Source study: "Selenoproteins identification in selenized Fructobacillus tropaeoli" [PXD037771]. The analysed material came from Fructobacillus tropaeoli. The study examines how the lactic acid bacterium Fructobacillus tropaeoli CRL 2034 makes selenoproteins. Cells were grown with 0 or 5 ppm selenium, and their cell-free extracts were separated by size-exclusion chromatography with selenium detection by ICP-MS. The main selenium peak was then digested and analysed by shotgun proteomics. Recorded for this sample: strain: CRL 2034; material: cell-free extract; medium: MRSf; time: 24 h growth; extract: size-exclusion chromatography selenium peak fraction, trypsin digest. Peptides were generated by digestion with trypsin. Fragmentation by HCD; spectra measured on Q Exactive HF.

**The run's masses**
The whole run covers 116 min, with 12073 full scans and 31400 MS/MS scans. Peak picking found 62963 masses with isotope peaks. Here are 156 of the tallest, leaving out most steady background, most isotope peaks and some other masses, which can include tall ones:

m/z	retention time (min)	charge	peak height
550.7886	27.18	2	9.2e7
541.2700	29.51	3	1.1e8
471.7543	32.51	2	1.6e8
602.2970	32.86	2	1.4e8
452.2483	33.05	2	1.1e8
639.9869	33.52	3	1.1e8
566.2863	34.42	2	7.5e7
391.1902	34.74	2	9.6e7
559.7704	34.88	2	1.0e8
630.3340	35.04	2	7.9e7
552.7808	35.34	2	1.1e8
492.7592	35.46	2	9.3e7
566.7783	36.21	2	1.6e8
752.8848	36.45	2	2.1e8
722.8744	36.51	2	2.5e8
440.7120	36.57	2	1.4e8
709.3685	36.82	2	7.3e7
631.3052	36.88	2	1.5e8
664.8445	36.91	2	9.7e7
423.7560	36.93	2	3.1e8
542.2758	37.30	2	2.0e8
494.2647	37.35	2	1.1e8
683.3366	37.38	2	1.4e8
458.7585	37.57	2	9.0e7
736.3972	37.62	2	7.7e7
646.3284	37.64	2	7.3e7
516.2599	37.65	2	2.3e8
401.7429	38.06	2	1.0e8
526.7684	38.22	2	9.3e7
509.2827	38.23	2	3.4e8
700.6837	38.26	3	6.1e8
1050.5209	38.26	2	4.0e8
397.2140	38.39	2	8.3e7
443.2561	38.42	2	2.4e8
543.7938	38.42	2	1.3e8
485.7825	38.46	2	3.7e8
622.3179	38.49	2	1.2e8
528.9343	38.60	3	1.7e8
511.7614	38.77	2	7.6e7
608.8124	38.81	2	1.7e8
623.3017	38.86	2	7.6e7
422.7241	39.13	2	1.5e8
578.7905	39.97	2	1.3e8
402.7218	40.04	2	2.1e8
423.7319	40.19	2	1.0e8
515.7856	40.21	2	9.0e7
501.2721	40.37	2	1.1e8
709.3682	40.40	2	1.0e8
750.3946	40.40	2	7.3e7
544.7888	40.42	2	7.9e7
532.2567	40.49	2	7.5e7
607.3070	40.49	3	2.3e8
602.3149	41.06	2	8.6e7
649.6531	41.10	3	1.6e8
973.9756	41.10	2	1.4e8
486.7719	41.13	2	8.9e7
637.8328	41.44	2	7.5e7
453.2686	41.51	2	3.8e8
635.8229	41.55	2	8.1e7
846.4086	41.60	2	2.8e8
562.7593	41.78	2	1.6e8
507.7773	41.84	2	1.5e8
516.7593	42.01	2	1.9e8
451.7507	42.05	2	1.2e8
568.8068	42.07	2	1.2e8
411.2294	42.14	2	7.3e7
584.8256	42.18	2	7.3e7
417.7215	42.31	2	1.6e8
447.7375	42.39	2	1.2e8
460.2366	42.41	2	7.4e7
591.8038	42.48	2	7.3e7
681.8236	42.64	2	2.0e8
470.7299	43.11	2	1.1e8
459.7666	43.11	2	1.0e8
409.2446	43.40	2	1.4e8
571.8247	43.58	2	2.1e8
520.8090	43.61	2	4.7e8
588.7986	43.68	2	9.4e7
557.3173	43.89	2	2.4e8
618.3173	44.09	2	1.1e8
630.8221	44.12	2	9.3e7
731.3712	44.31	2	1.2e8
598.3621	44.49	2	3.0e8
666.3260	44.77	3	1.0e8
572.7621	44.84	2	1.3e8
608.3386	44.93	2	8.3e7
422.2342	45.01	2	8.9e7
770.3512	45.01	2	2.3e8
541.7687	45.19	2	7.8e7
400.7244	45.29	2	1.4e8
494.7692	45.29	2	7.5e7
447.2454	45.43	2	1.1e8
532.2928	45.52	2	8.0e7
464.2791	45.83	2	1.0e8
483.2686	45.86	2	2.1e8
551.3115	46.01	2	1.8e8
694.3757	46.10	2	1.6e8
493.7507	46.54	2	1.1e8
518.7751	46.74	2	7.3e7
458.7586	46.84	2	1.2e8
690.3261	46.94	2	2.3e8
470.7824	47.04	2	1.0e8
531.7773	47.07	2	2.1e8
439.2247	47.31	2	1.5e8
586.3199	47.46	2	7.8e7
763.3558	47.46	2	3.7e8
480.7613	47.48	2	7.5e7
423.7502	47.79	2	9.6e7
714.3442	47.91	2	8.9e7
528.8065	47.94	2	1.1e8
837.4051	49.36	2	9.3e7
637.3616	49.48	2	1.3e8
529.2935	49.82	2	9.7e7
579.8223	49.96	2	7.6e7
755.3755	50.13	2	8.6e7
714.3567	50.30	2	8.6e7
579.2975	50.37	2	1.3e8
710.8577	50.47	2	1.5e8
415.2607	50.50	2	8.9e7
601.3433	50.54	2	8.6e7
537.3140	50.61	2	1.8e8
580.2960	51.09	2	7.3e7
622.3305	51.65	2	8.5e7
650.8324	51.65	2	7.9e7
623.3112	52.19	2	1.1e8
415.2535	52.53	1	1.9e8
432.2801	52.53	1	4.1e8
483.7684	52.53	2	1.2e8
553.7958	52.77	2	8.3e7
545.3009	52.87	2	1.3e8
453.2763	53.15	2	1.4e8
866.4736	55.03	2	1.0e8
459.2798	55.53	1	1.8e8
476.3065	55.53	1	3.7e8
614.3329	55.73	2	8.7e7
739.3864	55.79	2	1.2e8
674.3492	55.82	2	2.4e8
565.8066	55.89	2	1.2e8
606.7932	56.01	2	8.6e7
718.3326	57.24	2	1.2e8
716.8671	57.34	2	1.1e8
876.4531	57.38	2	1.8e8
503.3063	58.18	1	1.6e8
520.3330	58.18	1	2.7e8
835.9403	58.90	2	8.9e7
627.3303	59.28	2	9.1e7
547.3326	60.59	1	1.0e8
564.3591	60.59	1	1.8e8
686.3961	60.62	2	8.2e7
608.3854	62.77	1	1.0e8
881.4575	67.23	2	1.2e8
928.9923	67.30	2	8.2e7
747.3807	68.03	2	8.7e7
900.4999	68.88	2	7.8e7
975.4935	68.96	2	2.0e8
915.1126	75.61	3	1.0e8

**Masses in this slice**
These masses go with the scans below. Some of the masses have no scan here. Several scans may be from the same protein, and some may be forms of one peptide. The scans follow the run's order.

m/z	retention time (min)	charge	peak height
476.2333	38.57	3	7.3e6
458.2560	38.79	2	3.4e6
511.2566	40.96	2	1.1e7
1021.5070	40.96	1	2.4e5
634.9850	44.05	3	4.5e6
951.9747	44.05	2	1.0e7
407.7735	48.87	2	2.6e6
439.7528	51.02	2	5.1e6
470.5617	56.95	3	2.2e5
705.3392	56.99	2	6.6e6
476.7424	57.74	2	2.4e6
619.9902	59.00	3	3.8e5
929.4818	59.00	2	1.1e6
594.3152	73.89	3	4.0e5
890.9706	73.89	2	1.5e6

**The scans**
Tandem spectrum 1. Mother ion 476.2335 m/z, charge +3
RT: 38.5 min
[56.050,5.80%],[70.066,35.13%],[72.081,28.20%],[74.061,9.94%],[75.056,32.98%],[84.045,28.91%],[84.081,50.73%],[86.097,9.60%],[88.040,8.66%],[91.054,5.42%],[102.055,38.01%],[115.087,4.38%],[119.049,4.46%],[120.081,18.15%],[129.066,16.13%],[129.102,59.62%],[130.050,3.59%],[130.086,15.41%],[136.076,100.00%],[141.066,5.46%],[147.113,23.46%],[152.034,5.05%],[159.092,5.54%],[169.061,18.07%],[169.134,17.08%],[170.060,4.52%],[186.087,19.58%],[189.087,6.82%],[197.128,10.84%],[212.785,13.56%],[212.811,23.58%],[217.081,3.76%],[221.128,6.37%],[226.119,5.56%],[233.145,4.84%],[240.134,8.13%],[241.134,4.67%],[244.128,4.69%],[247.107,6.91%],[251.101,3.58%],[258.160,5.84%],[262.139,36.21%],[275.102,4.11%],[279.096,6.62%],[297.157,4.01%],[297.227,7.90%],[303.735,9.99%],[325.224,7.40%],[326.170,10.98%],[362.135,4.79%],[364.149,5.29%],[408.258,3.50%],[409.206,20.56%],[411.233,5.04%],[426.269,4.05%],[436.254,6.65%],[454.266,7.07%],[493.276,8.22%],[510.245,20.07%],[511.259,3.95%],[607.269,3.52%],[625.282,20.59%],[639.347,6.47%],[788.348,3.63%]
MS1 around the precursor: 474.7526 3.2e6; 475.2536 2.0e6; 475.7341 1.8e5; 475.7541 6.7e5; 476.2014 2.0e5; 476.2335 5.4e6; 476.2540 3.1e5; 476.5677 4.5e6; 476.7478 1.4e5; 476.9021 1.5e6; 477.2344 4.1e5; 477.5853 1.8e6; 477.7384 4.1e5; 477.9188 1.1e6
Fragment assignments:
  147.113 y1 +K
  74.061 y1++
  262.139 y2 +D
  409.206 y3 +F
  625.282 y5 +DT
  788.348 y6 +Y
  186.087 b2 +GQ
  411.233 b4 +KP
  639.347 b6 +VE
  129.102 y1-H2O
  130.086 y1-NH3
  244.128 y2-H2O
  607.269 y5-H2O
  169.061 b2-NH3
  297.157 b3-NH3
  493.276 b5-NH3
  169.134 int(PV-CO)
  189.087 int(DT-CO)
  197.128 int(PV)
  217.081 int(DT)
  251.101 int(YD-CO)
  279.096 int(YD)
  325.224 int(KPV)
  326.170 int(PVE)
  364.149 int(DTF)
  454.266 int(KPVE)
  70.066 imm P
  72.081 imm V
  84.045 imm E-H2O
  84.081 imm K-NH3
  88.040 imm D
  102.055 imm E
  120.081 imm F
  136.076 imm Y
Possible peptides:
1. GQKPVEYDTFDK - 99%
From: Periplasmic component/domain (HisJ) (R53137_KAKDMLNK_00412, A0ABN9YQX9)

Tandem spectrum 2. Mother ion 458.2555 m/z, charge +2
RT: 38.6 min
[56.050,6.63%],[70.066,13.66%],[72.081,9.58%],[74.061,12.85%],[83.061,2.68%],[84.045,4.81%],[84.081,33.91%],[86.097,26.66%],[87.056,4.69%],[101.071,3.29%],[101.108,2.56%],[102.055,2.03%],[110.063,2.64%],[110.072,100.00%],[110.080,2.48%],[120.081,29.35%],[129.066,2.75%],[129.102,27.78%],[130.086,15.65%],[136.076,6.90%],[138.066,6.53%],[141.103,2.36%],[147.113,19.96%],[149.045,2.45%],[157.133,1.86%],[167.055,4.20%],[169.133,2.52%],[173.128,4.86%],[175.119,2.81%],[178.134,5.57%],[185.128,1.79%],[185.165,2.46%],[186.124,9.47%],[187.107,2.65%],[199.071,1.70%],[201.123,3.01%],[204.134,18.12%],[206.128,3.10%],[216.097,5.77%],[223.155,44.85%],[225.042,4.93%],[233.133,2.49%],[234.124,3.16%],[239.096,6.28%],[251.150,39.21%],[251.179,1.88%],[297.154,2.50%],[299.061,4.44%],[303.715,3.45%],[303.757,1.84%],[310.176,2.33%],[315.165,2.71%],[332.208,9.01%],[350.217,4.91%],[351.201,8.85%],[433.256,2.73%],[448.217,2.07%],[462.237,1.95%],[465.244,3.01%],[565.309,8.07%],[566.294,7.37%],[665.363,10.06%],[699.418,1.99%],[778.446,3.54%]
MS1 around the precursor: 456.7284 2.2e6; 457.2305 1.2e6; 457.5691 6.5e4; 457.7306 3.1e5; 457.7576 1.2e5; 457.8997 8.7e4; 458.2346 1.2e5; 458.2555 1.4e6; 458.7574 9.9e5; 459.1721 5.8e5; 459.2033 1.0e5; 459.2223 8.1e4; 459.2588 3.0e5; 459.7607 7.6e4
Fragment assignments:
  147.113 y1 +K
  204.134 y2 +G
  351.201 y3 +F
  465.244 y4 +N
  566.294 y5 +T
  665.363 y6 +V
  778.446 y7 +L
  251.150 b2 +HL
  350.217 b3 +V
  565.309 b5 +TN
  129.102 y1-H2O
  130.086 y1-NH3
  186.124 y2-H2O
  187.107 y2-NH3
  448.217 y4-NH3
  332.208 b3-H2O
  433.256 b4-H2O
  223.155 a2
  173.128 int(VT-CO)
  201.123 int(VT)
  216.097 int(TN)
  297.154 int(VTN-H2O)
  315.165 int(VTN)
  462.237 int(VTNF)
  72.081 imm V
  74.061 imm T
  84.081 imm K-NH3
  86.097 imm L/I
  87.056 imm N
  101.108 imm K
  110.072 imm H
  120.081 imm F
Possible peptides:
1. HLVTNFGK - 99%
From: CDP-diacylglycerol--glycerol-3-phosphate 3-phosphatidyltransferase (FTRO_0013660, A0A3F3HCK4)

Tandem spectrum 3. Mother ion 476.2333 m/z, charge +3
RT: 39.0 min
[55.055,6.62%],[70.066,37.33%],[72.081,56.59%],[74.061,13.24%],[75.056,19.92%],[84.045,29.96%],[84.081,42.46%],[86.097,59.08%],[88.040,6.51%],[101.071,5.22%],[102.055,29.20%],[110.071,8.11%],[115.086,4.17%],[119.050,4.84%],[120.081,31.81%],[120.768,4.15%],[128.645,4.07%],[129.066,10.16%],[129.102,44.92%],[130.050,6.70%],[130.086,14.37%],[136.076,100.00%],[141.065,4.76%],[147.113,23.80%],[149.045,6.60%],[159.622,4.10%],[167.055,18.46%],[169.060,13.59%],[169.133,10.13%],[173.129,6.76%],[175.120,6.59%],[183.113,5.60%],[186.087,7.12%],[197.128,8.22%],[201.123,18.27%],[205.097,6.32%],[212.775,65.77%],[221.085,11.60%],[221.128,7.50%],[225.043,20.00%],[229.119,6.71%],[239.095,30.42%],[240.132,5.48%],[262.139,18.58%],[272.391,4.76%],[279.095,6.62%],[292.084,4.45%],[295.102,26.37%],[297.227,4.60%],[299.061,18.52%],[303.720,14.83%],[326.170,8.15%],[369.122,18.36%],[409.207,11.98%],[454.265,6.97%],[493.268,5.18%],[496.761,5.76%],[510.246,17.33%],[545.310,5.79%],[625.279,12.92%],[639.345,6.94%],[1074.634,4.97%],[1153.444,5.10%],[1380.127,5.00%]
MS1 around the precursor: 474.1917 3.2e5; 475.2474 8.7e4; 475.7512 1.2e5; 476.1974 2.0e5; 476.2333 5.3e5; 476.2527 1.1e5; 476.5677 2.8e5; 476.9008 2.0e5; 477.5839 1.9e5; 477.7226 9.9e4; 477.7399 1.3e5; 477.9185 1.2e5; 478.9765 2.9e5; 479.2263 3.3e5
The same precursor as scan 1 and at about the same time. Shared peaks include that scan's b2, b6, y1, y1++, y2, y3 and y5.
Fragment assignments:
  147.113 y1 +K
  74.061 y1++
  262.139 y2 +D
  409.207 y3 +F
  625.279 y5 +DT
  186.087 b2 +GQ
  639.345 b6
  129.102 y1-H2O
  130.086 y1-NH3
  169.060 b2-NH3
  326.170 int(PVE)
  454.265 int(KPVE)
  70.066 imm P
  72.081 imm V
  84.045 imm E-H2O
  84.081 imm K-NH3
  88.040 imm D
  101.071 imm Q
  102.055 imm E
  120.081 imm F
  136.076 imm Y
Possible peptides:
1. GQKPVEYDTFDK - 99%
From: Periplasmic component/domain (HisJ) (R53137_KAKDMLNK_00412, A0ABN9YQX9)

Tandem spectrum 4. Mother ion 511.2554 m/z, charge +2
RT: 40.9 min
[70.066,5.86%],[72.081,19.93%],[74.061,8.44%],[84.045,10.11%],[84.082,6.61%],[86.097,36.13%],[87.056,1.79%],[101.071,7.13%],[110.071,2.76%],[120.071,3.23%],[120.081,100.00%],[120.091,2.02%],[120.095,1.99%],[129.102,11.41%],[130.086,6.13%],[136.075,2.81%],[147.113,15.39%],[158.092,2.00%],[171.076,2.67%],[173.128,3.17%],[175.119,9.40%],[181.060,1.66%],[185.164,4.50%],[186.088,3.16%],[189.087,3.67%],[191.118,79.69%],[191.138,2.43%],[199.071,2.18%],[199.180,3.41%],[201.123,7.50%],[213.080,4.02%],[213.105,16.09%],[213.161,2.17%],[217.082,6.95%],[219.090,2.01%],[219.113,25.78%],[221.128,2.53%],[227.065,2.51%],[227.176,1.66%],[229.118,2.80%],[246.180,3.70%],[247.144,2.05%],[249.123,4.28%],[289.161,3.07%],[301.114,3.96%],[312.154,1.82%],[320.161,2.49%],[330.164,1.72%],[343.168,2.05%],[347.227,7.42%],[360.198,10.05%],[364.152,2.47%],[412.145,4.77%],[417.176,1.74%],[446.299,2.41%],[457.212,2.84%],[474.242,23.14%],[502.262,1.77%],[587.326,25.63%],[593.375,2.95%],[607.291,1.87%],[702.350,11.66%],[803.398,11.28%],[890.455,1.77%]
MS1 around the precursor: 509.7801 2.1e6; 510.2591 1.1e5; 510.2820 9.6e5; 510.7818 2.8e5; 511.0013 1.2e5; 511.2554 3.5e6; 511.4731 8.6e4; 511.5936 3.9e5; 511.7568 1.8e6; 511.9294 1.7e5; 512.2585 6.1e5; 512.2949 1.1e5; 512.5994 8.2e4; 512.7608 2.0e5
Fragment assignments:
  175.119 y1 +R
  289.161 y2 +N
  360.198 y3 +A
  474.242 y4 +N
  587.326 y5 +L
  702.350 y6 +D
  803.398 y7 +T
  219.113 b2 +AF
  320.161 b3 +T
  158.092 y1-NH3
  343.168 y3-NH3
  457.212 y4-NH3
  417.176 b4-H2O
  191.118 a2
  186.088 int(NA)
  189.087 int(TD-CO)
  199.071 int(TD-H2O)
  201.123 int(DL-CO)
  217.082 int(TD)
  221.128 int(FT-CO)
  229.118 int(DL)
  249.123 int(FT)
  312.154 int(TDL-H2O)
  330.164 int(TDL)
  364.152 int(FTD)
  74.061 imm T
  86.097 imm L/I
  87.056 imm N
  120.081 imm F
Possible peptides:
1. AFTDLNANR - 99%
From: Periplasmic component/domain (HisJ) (R53137_KAKDMLNK_00412, A0ABN9YQX9)

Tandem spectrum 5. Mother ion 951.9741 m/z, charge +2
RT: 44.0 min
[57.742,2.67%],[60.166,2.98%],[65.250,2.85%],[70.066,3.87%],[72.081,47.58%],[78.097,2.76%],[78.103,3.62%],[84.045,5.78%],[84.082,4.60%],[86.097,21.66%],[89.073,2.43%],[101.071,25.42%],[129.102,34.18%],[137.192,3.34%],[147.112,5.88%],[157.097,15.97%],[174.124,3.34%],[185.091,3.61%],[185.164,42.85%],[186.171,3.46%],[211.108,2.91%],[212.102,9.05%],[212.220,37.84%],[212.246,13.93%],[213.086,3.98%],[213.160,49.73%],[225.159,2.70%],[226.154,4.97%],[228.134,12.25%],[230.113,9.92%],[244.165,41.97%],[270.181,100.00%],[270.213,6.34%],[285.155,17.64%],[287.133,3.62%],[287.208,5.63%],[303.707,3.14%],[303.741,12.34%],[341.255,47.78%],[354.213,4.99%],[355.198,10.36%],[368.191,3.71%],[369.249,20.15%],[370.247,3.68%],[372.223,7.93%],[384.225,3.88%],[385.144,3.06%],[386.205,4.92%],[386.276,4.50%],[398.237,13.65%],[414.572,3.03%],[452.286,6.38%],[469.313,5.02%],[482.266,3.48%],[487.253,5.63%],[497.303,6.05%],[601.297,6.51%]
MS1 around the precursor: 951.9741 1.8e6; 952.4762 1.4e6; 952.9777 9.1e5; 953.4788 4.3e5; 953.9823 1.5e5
Fragment assignments:
  147.112 y1 +K
  244.165 y2 +P
  372.223 y3 +Q
  487.253 y4 +D
  601.297 y5 +N
  213.160 b2 +VL
  270.181 b3 +G
  369.249 b4 +V
  497.303 b5 +Q
  129.102 y1-H2O
  226.154 y2-H2O
  354.213 y3-H2O
  355.198 y3-NH3
  185.164 a2
  341.255 a4
  469.313 a5
  157.097 int(GV)
  212.102 int(QT-H2O)
  228.134 int(VQ)
  230.113 int(QT)
  285.155 int(GVQ)
  287.133 int(QTG)
  386.205 int(GVQT)
  398.237 int(LGVQ)
  70.066 imm P
  72.081 imm V
  84.045 imm E-H2O
  84.082 imm K-NH3
  86.097 imm L/I
  101.071 imm Q
Possible peptides:
1. VLGVQTGSSGESSLNDQPK - 99%
From: Periplasmic component/domain (HisJ) (R53137_KAKDMLNK_00412, A0ABN9YQX9)

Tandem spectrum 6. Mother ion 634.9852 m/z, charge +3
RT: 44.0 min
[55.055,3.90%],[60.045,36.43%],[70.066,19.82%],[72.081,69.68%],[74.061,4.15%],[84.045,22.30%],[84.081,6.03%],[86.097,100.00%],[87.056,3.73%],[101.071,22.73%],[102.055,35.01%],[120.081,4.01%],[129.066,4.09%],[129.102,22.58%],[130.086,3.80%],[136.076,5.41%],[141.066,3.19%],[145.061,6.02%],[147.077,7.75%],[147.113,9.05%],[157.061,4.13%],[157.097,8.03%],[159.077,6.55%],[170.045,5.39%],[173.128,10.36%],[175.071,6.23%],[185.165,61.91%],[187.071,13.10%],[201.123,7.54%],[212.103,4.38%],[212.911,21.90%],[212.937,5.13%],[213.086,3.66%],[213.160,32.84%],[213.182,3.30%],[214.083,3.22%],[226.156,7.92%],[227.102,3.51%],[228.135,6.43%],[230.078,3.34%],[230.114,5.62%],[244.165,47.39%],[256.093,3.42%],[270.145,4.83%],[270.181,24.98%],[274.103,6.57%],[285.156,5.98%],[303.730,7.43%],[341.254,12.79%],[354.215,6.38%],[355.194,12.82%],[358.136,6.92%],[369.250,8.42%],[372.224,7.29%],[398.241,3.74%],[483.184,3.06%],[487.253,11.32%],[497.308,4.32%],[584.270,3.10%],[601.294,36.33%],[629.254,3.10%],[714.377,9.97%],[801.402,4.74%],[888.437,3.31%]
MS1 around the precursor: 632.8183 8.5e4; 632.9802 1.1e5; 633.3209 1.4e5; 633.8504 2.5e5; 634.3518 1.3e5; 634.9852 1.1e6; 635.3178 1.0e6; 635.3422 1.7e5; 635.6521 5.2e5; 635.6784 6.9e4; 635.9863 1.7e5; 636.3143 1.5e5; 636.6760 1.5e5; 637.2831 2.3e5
Same neutral mass as scan 5, at another charge and at about the same time. Recurring here: that scan's b3, b4, b5, y1, y2, y3, y4 and y5.
Fragment assignments:
  147.113 y1 +K
  74.061 y1++
  244.165 y2 +P
  372.224 y3 +Q
  487.253 y4 +D
  601.294 y5 +N
  714.377 y6 +L
  801.402 y7 +S
  888.437 y8 +S
  213.160 b2 +VL
  270.181 b3 +G
  369.250 b4 +V
  497.308 b5 +Q
  129.102 y1-H2O
  130.086 y1-NH3
  226.156 y2-H2O
  354.215 y3-H2O
  355.194 y3-NH3
  584.270 y5-NH3
  185.165 a2
  341.254 a4
  141.066 int(TG-H2O)
  145.061 int(GS)
  147.077 int(SS-CO)
  157.061 int(SS-H2O)
  157.097 int(GV)
  159.077 int(TG)
  173.128 int(SL-CO)
  175.071 int(SS)
  187.071 int(GE)
  201.123 int(SL)
  212.103 int(QT-H2O)
  228.135 int(VQ)
  230.078 int(ND)
  230.114 int(QT)
  256.093 int(SGE-H2O)
  274.103 int(SGE)
  285.156 int(GVQ)
  358.136 int(NDQ)
  398.241 int(LGVQ)
  60.045 imm S
  70.066 imm P
  72.081 imm V
  84.045 imm E-H2O
  84.081 imm K-NH3
  86.097 imm L/I
  87.056 imm N
  101.071 imm Q
  102.055 imm E
Possible peptides:
1. VLGVQTGSSGESSLNDQPK - 99%
From: Periplasmic component/domain (HisJ) (R53137_KAKDMLNK_00412, A0ABN9YQX9)

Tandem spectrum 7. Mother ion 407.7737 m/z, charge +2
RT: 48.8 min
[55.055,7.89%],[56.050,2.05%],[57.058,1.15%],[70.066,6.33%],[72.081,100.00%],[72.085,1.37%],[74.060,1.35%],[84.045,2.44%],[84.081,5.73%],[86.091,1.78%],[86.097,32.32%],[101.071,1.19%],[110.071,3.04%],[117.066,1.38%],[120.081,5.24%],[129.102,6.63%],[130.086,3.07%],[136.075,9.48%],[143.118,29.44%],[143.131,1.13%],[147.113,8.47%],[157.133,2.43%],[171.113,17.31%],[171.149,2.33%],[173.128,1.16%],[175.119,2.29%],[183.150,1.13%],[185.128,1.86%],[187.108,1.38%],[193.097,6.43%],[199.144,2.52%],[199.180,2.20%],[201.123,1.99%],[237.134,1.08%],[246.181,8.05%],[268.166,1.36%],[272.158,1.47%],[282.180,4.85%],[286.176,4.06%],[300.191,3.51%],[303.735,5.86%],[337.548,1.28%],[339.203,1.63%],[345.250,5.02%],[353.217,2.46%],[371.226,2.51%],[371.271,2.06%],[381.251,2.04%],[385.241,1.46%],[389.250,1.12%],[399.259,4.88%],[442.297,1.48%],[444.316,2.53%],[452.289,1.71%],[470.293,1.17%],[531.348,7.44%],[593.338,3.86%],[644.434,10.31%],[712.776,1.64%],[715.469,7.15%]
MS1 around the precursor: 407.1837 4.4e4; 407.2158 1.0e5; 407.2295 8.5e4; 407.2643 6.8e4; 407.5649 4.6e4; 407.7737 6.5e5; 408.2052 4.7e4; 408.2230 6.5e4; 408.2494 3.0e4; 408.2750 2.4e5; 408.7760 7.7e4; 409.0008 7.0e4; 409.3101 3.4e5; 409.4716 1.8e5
Fragment assignments:
  147.113 y1 +K
  246.181 y2 +V
  345.250 y3 +V
  444.316 y4 +V
  531.348 y5 +S
  644.434 y6 +L
  715.469 y7 +A
  171.113 b2 +VA
  371.226 b4 +LS
  470.293 b5 +V
  129.102 y1-H2O
  130.086 y1-NH3
  353.217 b4-H2O
  452.289 b5-H2O
  143.118 a2
  399.259 prec-NH3++
  157.133 int(AL-CO)
  171.149 int(VV-CO)
  173.128 int(LS-CO)
  185.128 int(AL)
  187.108 int(SV)
  199.144 int(VV)
  201.123 int(LS)
  268.166 int(SVV-H2O)
  272.158 int(ALS)
  282.180 int(LSV-H2O)
  286.176 int(SVV)
  300.191 int(LSV)
  385.241 int(SVVV)
  72.081 imm V
  84.081 imm K-NH3
  86.097 imm L/I
Possible peptides:
1. VALSVVVK - 99%
From: Periplasmic component/domain (HisJ) (R53137_KAKDMLNK_00412, A0ABN9YQX9)

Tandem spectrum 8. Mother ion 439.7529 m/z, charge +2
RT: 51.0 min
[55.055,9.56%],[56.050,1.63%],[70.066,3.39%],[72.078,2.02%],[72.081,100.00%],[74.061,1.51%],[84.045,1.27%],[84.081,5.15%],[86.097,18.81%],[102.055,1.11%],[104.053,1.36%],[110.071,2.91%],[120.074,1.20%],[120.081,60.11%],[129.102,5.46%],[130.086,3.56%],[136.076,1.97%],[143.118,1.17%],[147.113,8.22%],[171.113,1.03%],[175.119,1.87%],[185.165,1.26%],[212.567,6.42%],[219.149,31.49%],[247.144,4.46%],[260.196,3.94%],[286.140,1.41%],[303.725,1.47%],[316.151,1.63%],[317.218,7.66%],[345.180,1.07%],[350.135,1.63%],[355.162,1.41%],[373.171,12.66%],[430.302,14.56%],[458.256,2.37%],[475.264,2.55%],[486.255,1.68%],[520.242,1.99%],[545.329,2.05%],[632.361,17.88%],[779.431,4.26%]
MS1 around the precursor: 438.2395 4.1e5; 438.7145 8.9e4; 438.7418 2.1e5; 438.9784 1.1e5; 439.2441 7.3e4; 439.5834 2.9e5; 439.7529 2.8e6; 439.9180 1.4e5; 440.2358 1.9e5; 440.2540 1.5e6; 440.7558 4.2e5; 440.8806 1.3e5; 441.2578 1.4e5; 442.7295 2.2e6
Fragment assignments:
  147.113 y1 +K
  260.196 y2 +I
  317.218 y3 +G
  430.302 y4 +L
  545.329 y5 +D
  632.361 y6 +S
  779.431 y7 +F
  247.144 b2 +VF
  129.102 y1-H2O
  130.086 y1-NH3
  219.149 a2
  143.118 int(LG-CO)
  171.113 int(LG)
  286.140 int(DLG)
  316.151 int(SDL)
  350.135 int(FSD)
  373.171 int(SDLG)
  72.081 imm V
  84.081 imm K-NH3
  86.097 imm L/I
  120.081 imm F
Possible peptides:
1. VFSDLGIK - 99%
From: Periplasmic component/domain (HisJ) (R53137_KAKDMLNK_00412, A0ABN9YQX9)

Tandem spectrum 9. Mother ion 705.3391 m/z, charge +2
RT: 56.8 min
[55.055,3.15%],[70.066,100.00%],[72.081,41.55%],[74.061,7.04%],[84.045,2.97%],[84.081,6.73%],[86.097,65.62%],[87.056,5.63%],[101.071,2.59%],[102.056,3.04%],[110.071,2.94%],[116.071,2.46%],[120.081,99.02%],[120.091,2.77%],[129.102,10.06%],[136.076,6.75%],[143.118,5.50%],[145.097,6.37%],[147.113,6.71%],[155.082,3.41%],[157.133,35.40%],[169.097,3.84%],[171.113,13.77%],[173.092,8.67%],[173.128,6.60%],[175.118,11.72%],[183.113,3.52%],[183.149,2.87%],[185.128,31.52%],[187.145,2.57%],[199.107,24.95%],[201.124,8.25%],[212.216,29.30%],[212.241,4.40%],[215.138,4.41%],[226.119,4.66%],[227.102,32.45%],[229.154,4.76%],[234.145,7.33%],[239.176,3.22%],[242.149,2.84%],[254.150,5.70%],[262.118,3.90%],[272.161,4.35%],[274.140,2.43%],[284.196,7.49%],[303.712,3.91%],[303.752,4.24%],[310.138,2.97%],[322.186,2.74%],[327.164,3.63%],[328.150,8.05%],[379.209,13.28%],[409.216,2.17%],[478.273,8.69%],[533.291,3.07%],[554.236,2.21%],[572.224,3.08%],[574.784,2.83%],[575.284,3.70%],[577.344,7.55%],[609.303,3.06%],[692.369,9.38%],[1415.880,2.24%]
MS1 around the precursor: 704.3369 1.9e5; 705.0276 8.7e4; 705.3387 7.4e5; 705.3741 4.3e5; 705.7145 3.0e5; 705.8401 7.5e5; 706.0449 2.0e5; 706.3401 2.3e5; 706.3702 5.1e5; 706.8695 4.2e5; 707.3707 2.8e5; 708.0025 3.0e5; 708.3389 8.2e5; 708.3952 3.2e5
Fragment assignments:
  175.118 y1 +R
  322.186 y2 +F
  379.209 y3 +G
  478.273 y4 +V
  577.344 y5 +V
  692.369 y6 +D
  574.784 y10++
  262.118 b3 +GGF
  87.056 a2
  199.107 int(PE-CO)
  227.102 int(PE)
  310.138 int(PET-H2O)
  328.150 int(PET)
  70.066 imm P
  72.081 imm V
  74.061 imm T
  84.045 imm E-H2O
  102.056 imm E
  120.081 imm F
  575.284 y10++ M+1
Possible peptides:
1. GGFPETEDVVGFR - 99%
From: Periplasmic component/domain (HisJ) (R53137_KAKDMLNK_00412, A0ABN9YQX9)

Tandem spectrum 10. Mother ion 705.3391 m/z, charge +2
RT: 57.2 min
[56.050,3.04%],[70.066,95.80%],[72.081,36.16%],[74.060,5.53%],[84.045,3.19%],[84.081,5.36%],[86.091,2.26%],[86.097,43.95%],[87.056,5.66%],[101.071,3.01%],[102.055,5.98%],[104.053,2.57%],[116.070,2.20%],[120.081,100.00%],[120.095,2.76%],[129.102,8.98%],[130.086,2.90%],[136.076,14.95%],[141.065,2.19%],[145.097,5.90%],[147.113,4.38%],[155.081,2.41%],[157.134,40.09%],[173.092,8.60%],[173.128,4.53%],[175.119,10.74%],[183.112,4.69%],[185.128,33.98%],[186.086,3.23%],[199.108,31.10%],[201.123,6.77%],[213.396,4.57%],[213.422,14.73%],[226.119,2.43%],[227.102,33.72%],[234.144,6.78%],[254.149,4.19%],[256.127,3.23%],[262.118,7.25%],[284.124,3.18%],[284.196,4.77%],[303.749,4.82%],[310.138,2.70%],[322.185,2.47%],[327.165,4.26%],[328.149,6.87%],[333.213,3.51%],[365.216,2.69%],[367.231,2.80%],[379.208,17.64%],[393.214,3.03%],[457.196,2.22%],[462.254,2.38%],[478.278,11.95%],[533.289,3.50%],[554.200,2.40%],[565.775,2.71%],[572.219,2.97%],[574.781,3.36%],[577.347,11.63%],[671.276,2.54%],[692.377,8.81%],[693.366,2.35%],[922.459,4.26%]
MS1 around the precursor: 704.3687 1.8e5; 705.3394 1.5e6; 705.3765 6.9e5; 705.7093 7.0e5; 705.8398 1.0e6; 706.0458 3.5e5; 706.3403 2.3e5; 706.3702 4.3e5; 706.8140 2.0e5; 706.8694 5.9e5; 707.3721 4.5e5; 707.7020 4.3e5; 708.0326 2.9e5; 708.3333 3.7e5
The same precursor as scan 9 and at about the same time. The peaks in common include that scan's b3, y1, y2, y3, y4, y5, y6 and y10++.
Fragment assignments:
  175.119 y1 +R
  322.185 y2 +F
  379.208 y3 +G
  478.278 y4 +V
  577.347 y5 +V
  692.377 y6 +D
  922.459 y8 +TE
  574.781 y10++ +PE
  262.118 b3 +GGF
  565.775 y10-H2O++
  87.056 a2
  199.108 int(PE-CO)
  227.102 int(PE)
  310.138 int(PET-H2O)
  328.149 int(PET)
  457.196 int(PETE)
  572.219 int(PETED)
  70.066 imm P
  72.081 imm V
  74.060 imm T
  84.045 imm E-H2O
  102.055 imm E
  120.081 imm F
Possible peptides:
1. GGFPETEDVVGFR - 99%
From: Periplasmic component/domain (HisJ) (R53137_KAKDMLNK_00412, A0ABN9YQX9)

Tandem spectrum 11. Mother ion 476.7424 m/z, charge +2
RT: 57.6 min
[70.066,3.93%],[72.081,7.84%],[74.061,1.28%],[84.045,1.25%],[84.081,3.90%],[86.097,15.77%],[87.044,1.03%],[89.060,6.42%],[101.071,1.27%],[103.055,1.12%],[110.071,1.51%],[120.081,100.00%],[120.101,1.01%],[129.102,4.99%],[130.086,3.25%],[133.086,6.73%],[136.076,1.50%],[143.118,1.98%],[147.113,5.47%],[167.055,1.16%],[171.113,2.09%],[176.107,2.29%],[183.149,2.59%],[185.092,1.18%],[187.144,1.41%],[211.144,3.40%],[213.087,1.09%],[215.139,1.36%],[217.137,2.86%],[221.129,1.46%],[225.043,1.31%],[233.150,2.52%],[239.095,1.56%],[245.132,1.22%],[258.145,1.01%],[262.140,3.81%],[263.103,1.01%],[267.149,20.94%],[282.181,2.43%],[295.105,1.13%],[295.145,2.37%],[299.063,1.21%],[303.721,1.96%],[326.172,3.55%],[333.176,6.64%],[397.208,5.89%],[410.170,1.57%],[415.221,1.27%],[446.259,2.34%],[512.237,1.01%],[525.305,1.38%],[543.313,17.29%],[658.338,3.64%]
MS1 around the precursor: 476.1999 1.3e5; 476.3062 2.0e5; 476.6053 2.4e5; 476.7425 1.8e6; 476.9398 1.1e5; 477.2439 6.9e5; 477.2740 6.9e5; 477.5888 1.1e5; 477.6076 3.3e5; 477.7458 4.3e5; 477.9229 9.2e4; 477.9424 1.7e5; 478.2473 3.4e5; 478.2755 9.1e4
Fragment assignments:
  147.113 y1 +K
  262.140 y2 +D
  333.176 y3 +A
  446.259 y4 +L
  543.313 y5 +P
  658.338 y6 +D
  295.145 b2 +FF
  410.170 b3 +D
  129.102 y1-H2O
  130.086 y1-NH3
  525.305 y5-H2O
  267.149 a2
  183.149 int(PL-CO)
  185.092 int(DP-CO)
  211.144 int(PL)
  213.087 int(DP)
  263.103 int(FD)
  282.181 int(PLA)
  326.172 int(DPL)
  397.208 int(DPLA)
  70.066 imm P
  84.081 imm K-NH3
  86.097 imm L/I
  120.081 imm F
Possible peptides:
1. FFDPLADK - 99%
From: CDP-diacylglycerol--glycerol-3-phosphate 3-phosphatidyltransferase (FTRO_0013660, A0A3F3HCK4)

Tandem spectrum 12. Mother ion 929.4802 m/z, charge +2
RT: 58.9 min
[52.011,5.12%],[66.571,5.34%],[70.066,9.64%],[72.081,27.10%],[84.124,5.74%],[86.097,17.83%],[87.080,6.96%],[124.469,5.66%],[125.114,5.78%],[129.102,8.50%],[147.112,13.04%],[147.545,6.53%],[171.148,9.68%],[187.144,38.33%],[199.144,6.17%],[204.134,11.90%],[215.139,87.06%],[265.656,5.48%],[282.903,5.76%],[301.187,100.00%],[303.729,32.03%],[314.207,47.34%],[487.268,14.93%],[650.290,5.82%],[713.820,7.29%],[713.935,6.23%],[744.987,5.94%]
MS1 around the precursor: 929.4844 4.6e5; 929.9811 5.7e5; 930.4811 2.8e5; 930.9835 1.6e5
Fragment assignments:
  147.112 y1 +K
  204.134 y2 +G
  301.187 y3 +P
  487.268 y4 +W
  215.139 b2 +TL
  314.207 b3 +V
  129.102 y1-H2O
  187.144 a2
  171.148 int(VV-CO)
  199.144 int(VV)
  70.066 imm P
  72.081 imm V
  86.097 imm L/I
Possible peptides:
1. TLVVENNGTVMAAAWPGK - 90%
From: CDP-diacylglycerol--glycerol-3-phosphate 3-phosphatidyltransferase (FTRO_0013660, A0A3F3HCK4)

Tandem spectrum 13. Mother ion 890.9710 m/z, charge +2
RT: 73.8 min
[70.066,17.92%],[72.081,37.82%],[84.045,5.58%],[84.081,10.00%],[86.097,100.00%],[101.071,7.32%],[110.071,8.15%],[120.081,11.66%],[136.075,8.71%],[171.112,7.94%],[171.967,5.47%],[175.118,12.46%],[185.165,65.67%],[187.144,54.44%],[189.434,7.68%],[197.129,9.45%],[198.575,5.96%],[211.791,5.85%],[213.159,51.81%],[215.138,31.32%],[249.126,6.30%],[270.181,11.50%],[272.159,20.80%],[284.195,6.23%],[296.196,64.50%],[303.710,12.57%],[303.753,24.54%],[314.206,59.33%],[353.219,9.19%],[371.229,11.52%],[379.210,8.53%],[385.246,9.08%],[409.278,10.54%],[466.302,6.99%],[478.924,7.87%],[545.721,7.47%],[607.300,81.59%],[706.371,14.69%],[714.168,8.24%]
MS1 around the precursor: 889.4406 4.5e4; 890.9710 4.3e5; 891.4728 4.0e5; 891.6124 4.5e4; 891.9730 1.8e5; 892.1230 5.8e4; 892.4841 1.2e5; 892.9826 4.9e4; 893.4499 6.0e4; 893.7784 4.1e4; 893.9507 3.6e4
Fragment assignments:
  175.118 y1 +R
  379.210 y3 +GF
  607.300 y5 +PM
  706.371 y6 +V
  213.159 b2 +VI
  314.206 b3 +T
  296.196 b3-H2O
  409.278 b4-H2O
  466.302 b5-H2O
  185.165 a2
  171.112 int(IG)
  187.144 int(IT-CO)
  197.129 int(VP)
  215.138 int(IT)
  272.159 int(TIG)
  284.195 int(IGL)
  385.246 int(ITIG)
  70.066 imm P
  72.081 imm V
  86.097 imm L/I
  120.081 imm F
Possible peptides:
1. VITIGLDDTFVPMGFR - 90%
From: Periplasmic component/domain (HisJ) (R53137_KAKDMLNK_00412, A0ABN9YQX9)

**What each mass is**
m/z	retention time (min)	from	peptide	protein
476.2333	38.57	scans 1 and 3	GQKPVEYDTFDK	Periplasmic component/domain (HisJ) (A0ABN9YQX9)
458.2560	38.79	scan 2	HLVTNFGK	CDP-diacylglycerol--glycerol-3-phosphate 3-phosphatidyltransferase (A0A3F3HCK4)
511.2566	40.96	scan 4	AFTDLNANR	Periplasmic component/domain (HisJ) (A0ABN9YQX9)
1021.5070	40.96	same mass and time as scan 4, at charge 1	AFTDLNANR	Periplasmic component/domain (HisJ) (A0ABN9YQX9)
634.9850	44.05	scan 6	VLGVQTGSSGESSLNDQPK	Periplasmic component/domain (HisJ) (A0ABN9YQX9)
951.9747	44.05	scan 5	VLGVQTGSSGESSLNDQPK	Periplasmic component/domain (HisJ) (A0ABN9YQX9)
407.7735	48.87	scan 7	VALSVVVK	Periplasmic component/domain (HisJ) (A0ABN9YQX9)
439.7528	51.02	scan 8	VFSDLGIK	Periplasmic component/domain (HisJ) (A0ABN9YQX9)
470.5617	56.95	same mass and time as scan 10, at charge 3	GGFPETEDVVGFR	Periplasmic component/domain (HisJ) (A0ABN9YQX9)
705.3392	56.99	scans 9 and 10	GGFPETEDVVGFR	Periplasmic component/domain (HisJ) (A0ABN9YQX9)
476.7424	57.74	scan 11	FFDPLADK	CDP-diacylglycerol--glycerol-3-phosphate 3-phosphatidyltransferase (A0A3F3HCK4)
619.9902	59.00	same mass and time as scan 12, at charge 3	TLVVENNGTVMAAAWPGK	CDP-diacylglycerol--glycerol-3-phosphate 3-phosphatidyltransferase (A0A3F3HCK4)
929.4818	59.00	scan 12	TLVVENNGTVMAAAWPGK	CDP-diacylglycerol--glycerol-3-phosphate 3-phosphatidyltransferase (A0A3F3HCK4)
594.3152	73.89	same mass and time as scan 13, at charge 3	VITIGLDDTFVPMGFR	Periplasmic component/domain (HisJ) (A0ABN9YQX9)
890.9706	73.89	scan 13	VITIGLDDTFVPMGFR	Periplasmic component/domain (HisJ) (A0ABN9YQX9)

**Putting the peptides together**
- Scans 1, 3, 4, 5, 6, 7, 8, 9, 10 and 13: 7 peptides of Periplasmic component/domain (HisJ) (R53137_KAKDMLNK_00412, A0ABN9YQX9). These scans cover residues 52-67, 84-91, 137-144, 159-177, 185-205 and 234-246 of its 280 residues.
- Scans 2, 11 and 12: 3 peptides of CDP-diacylglycerol--glycerol-3-phosphate 3-phosphatidyltransferase (FTRO_0013660, A0A3F3HCK4). These scans cover residues 66-81 and 117-134 of its 192 residues.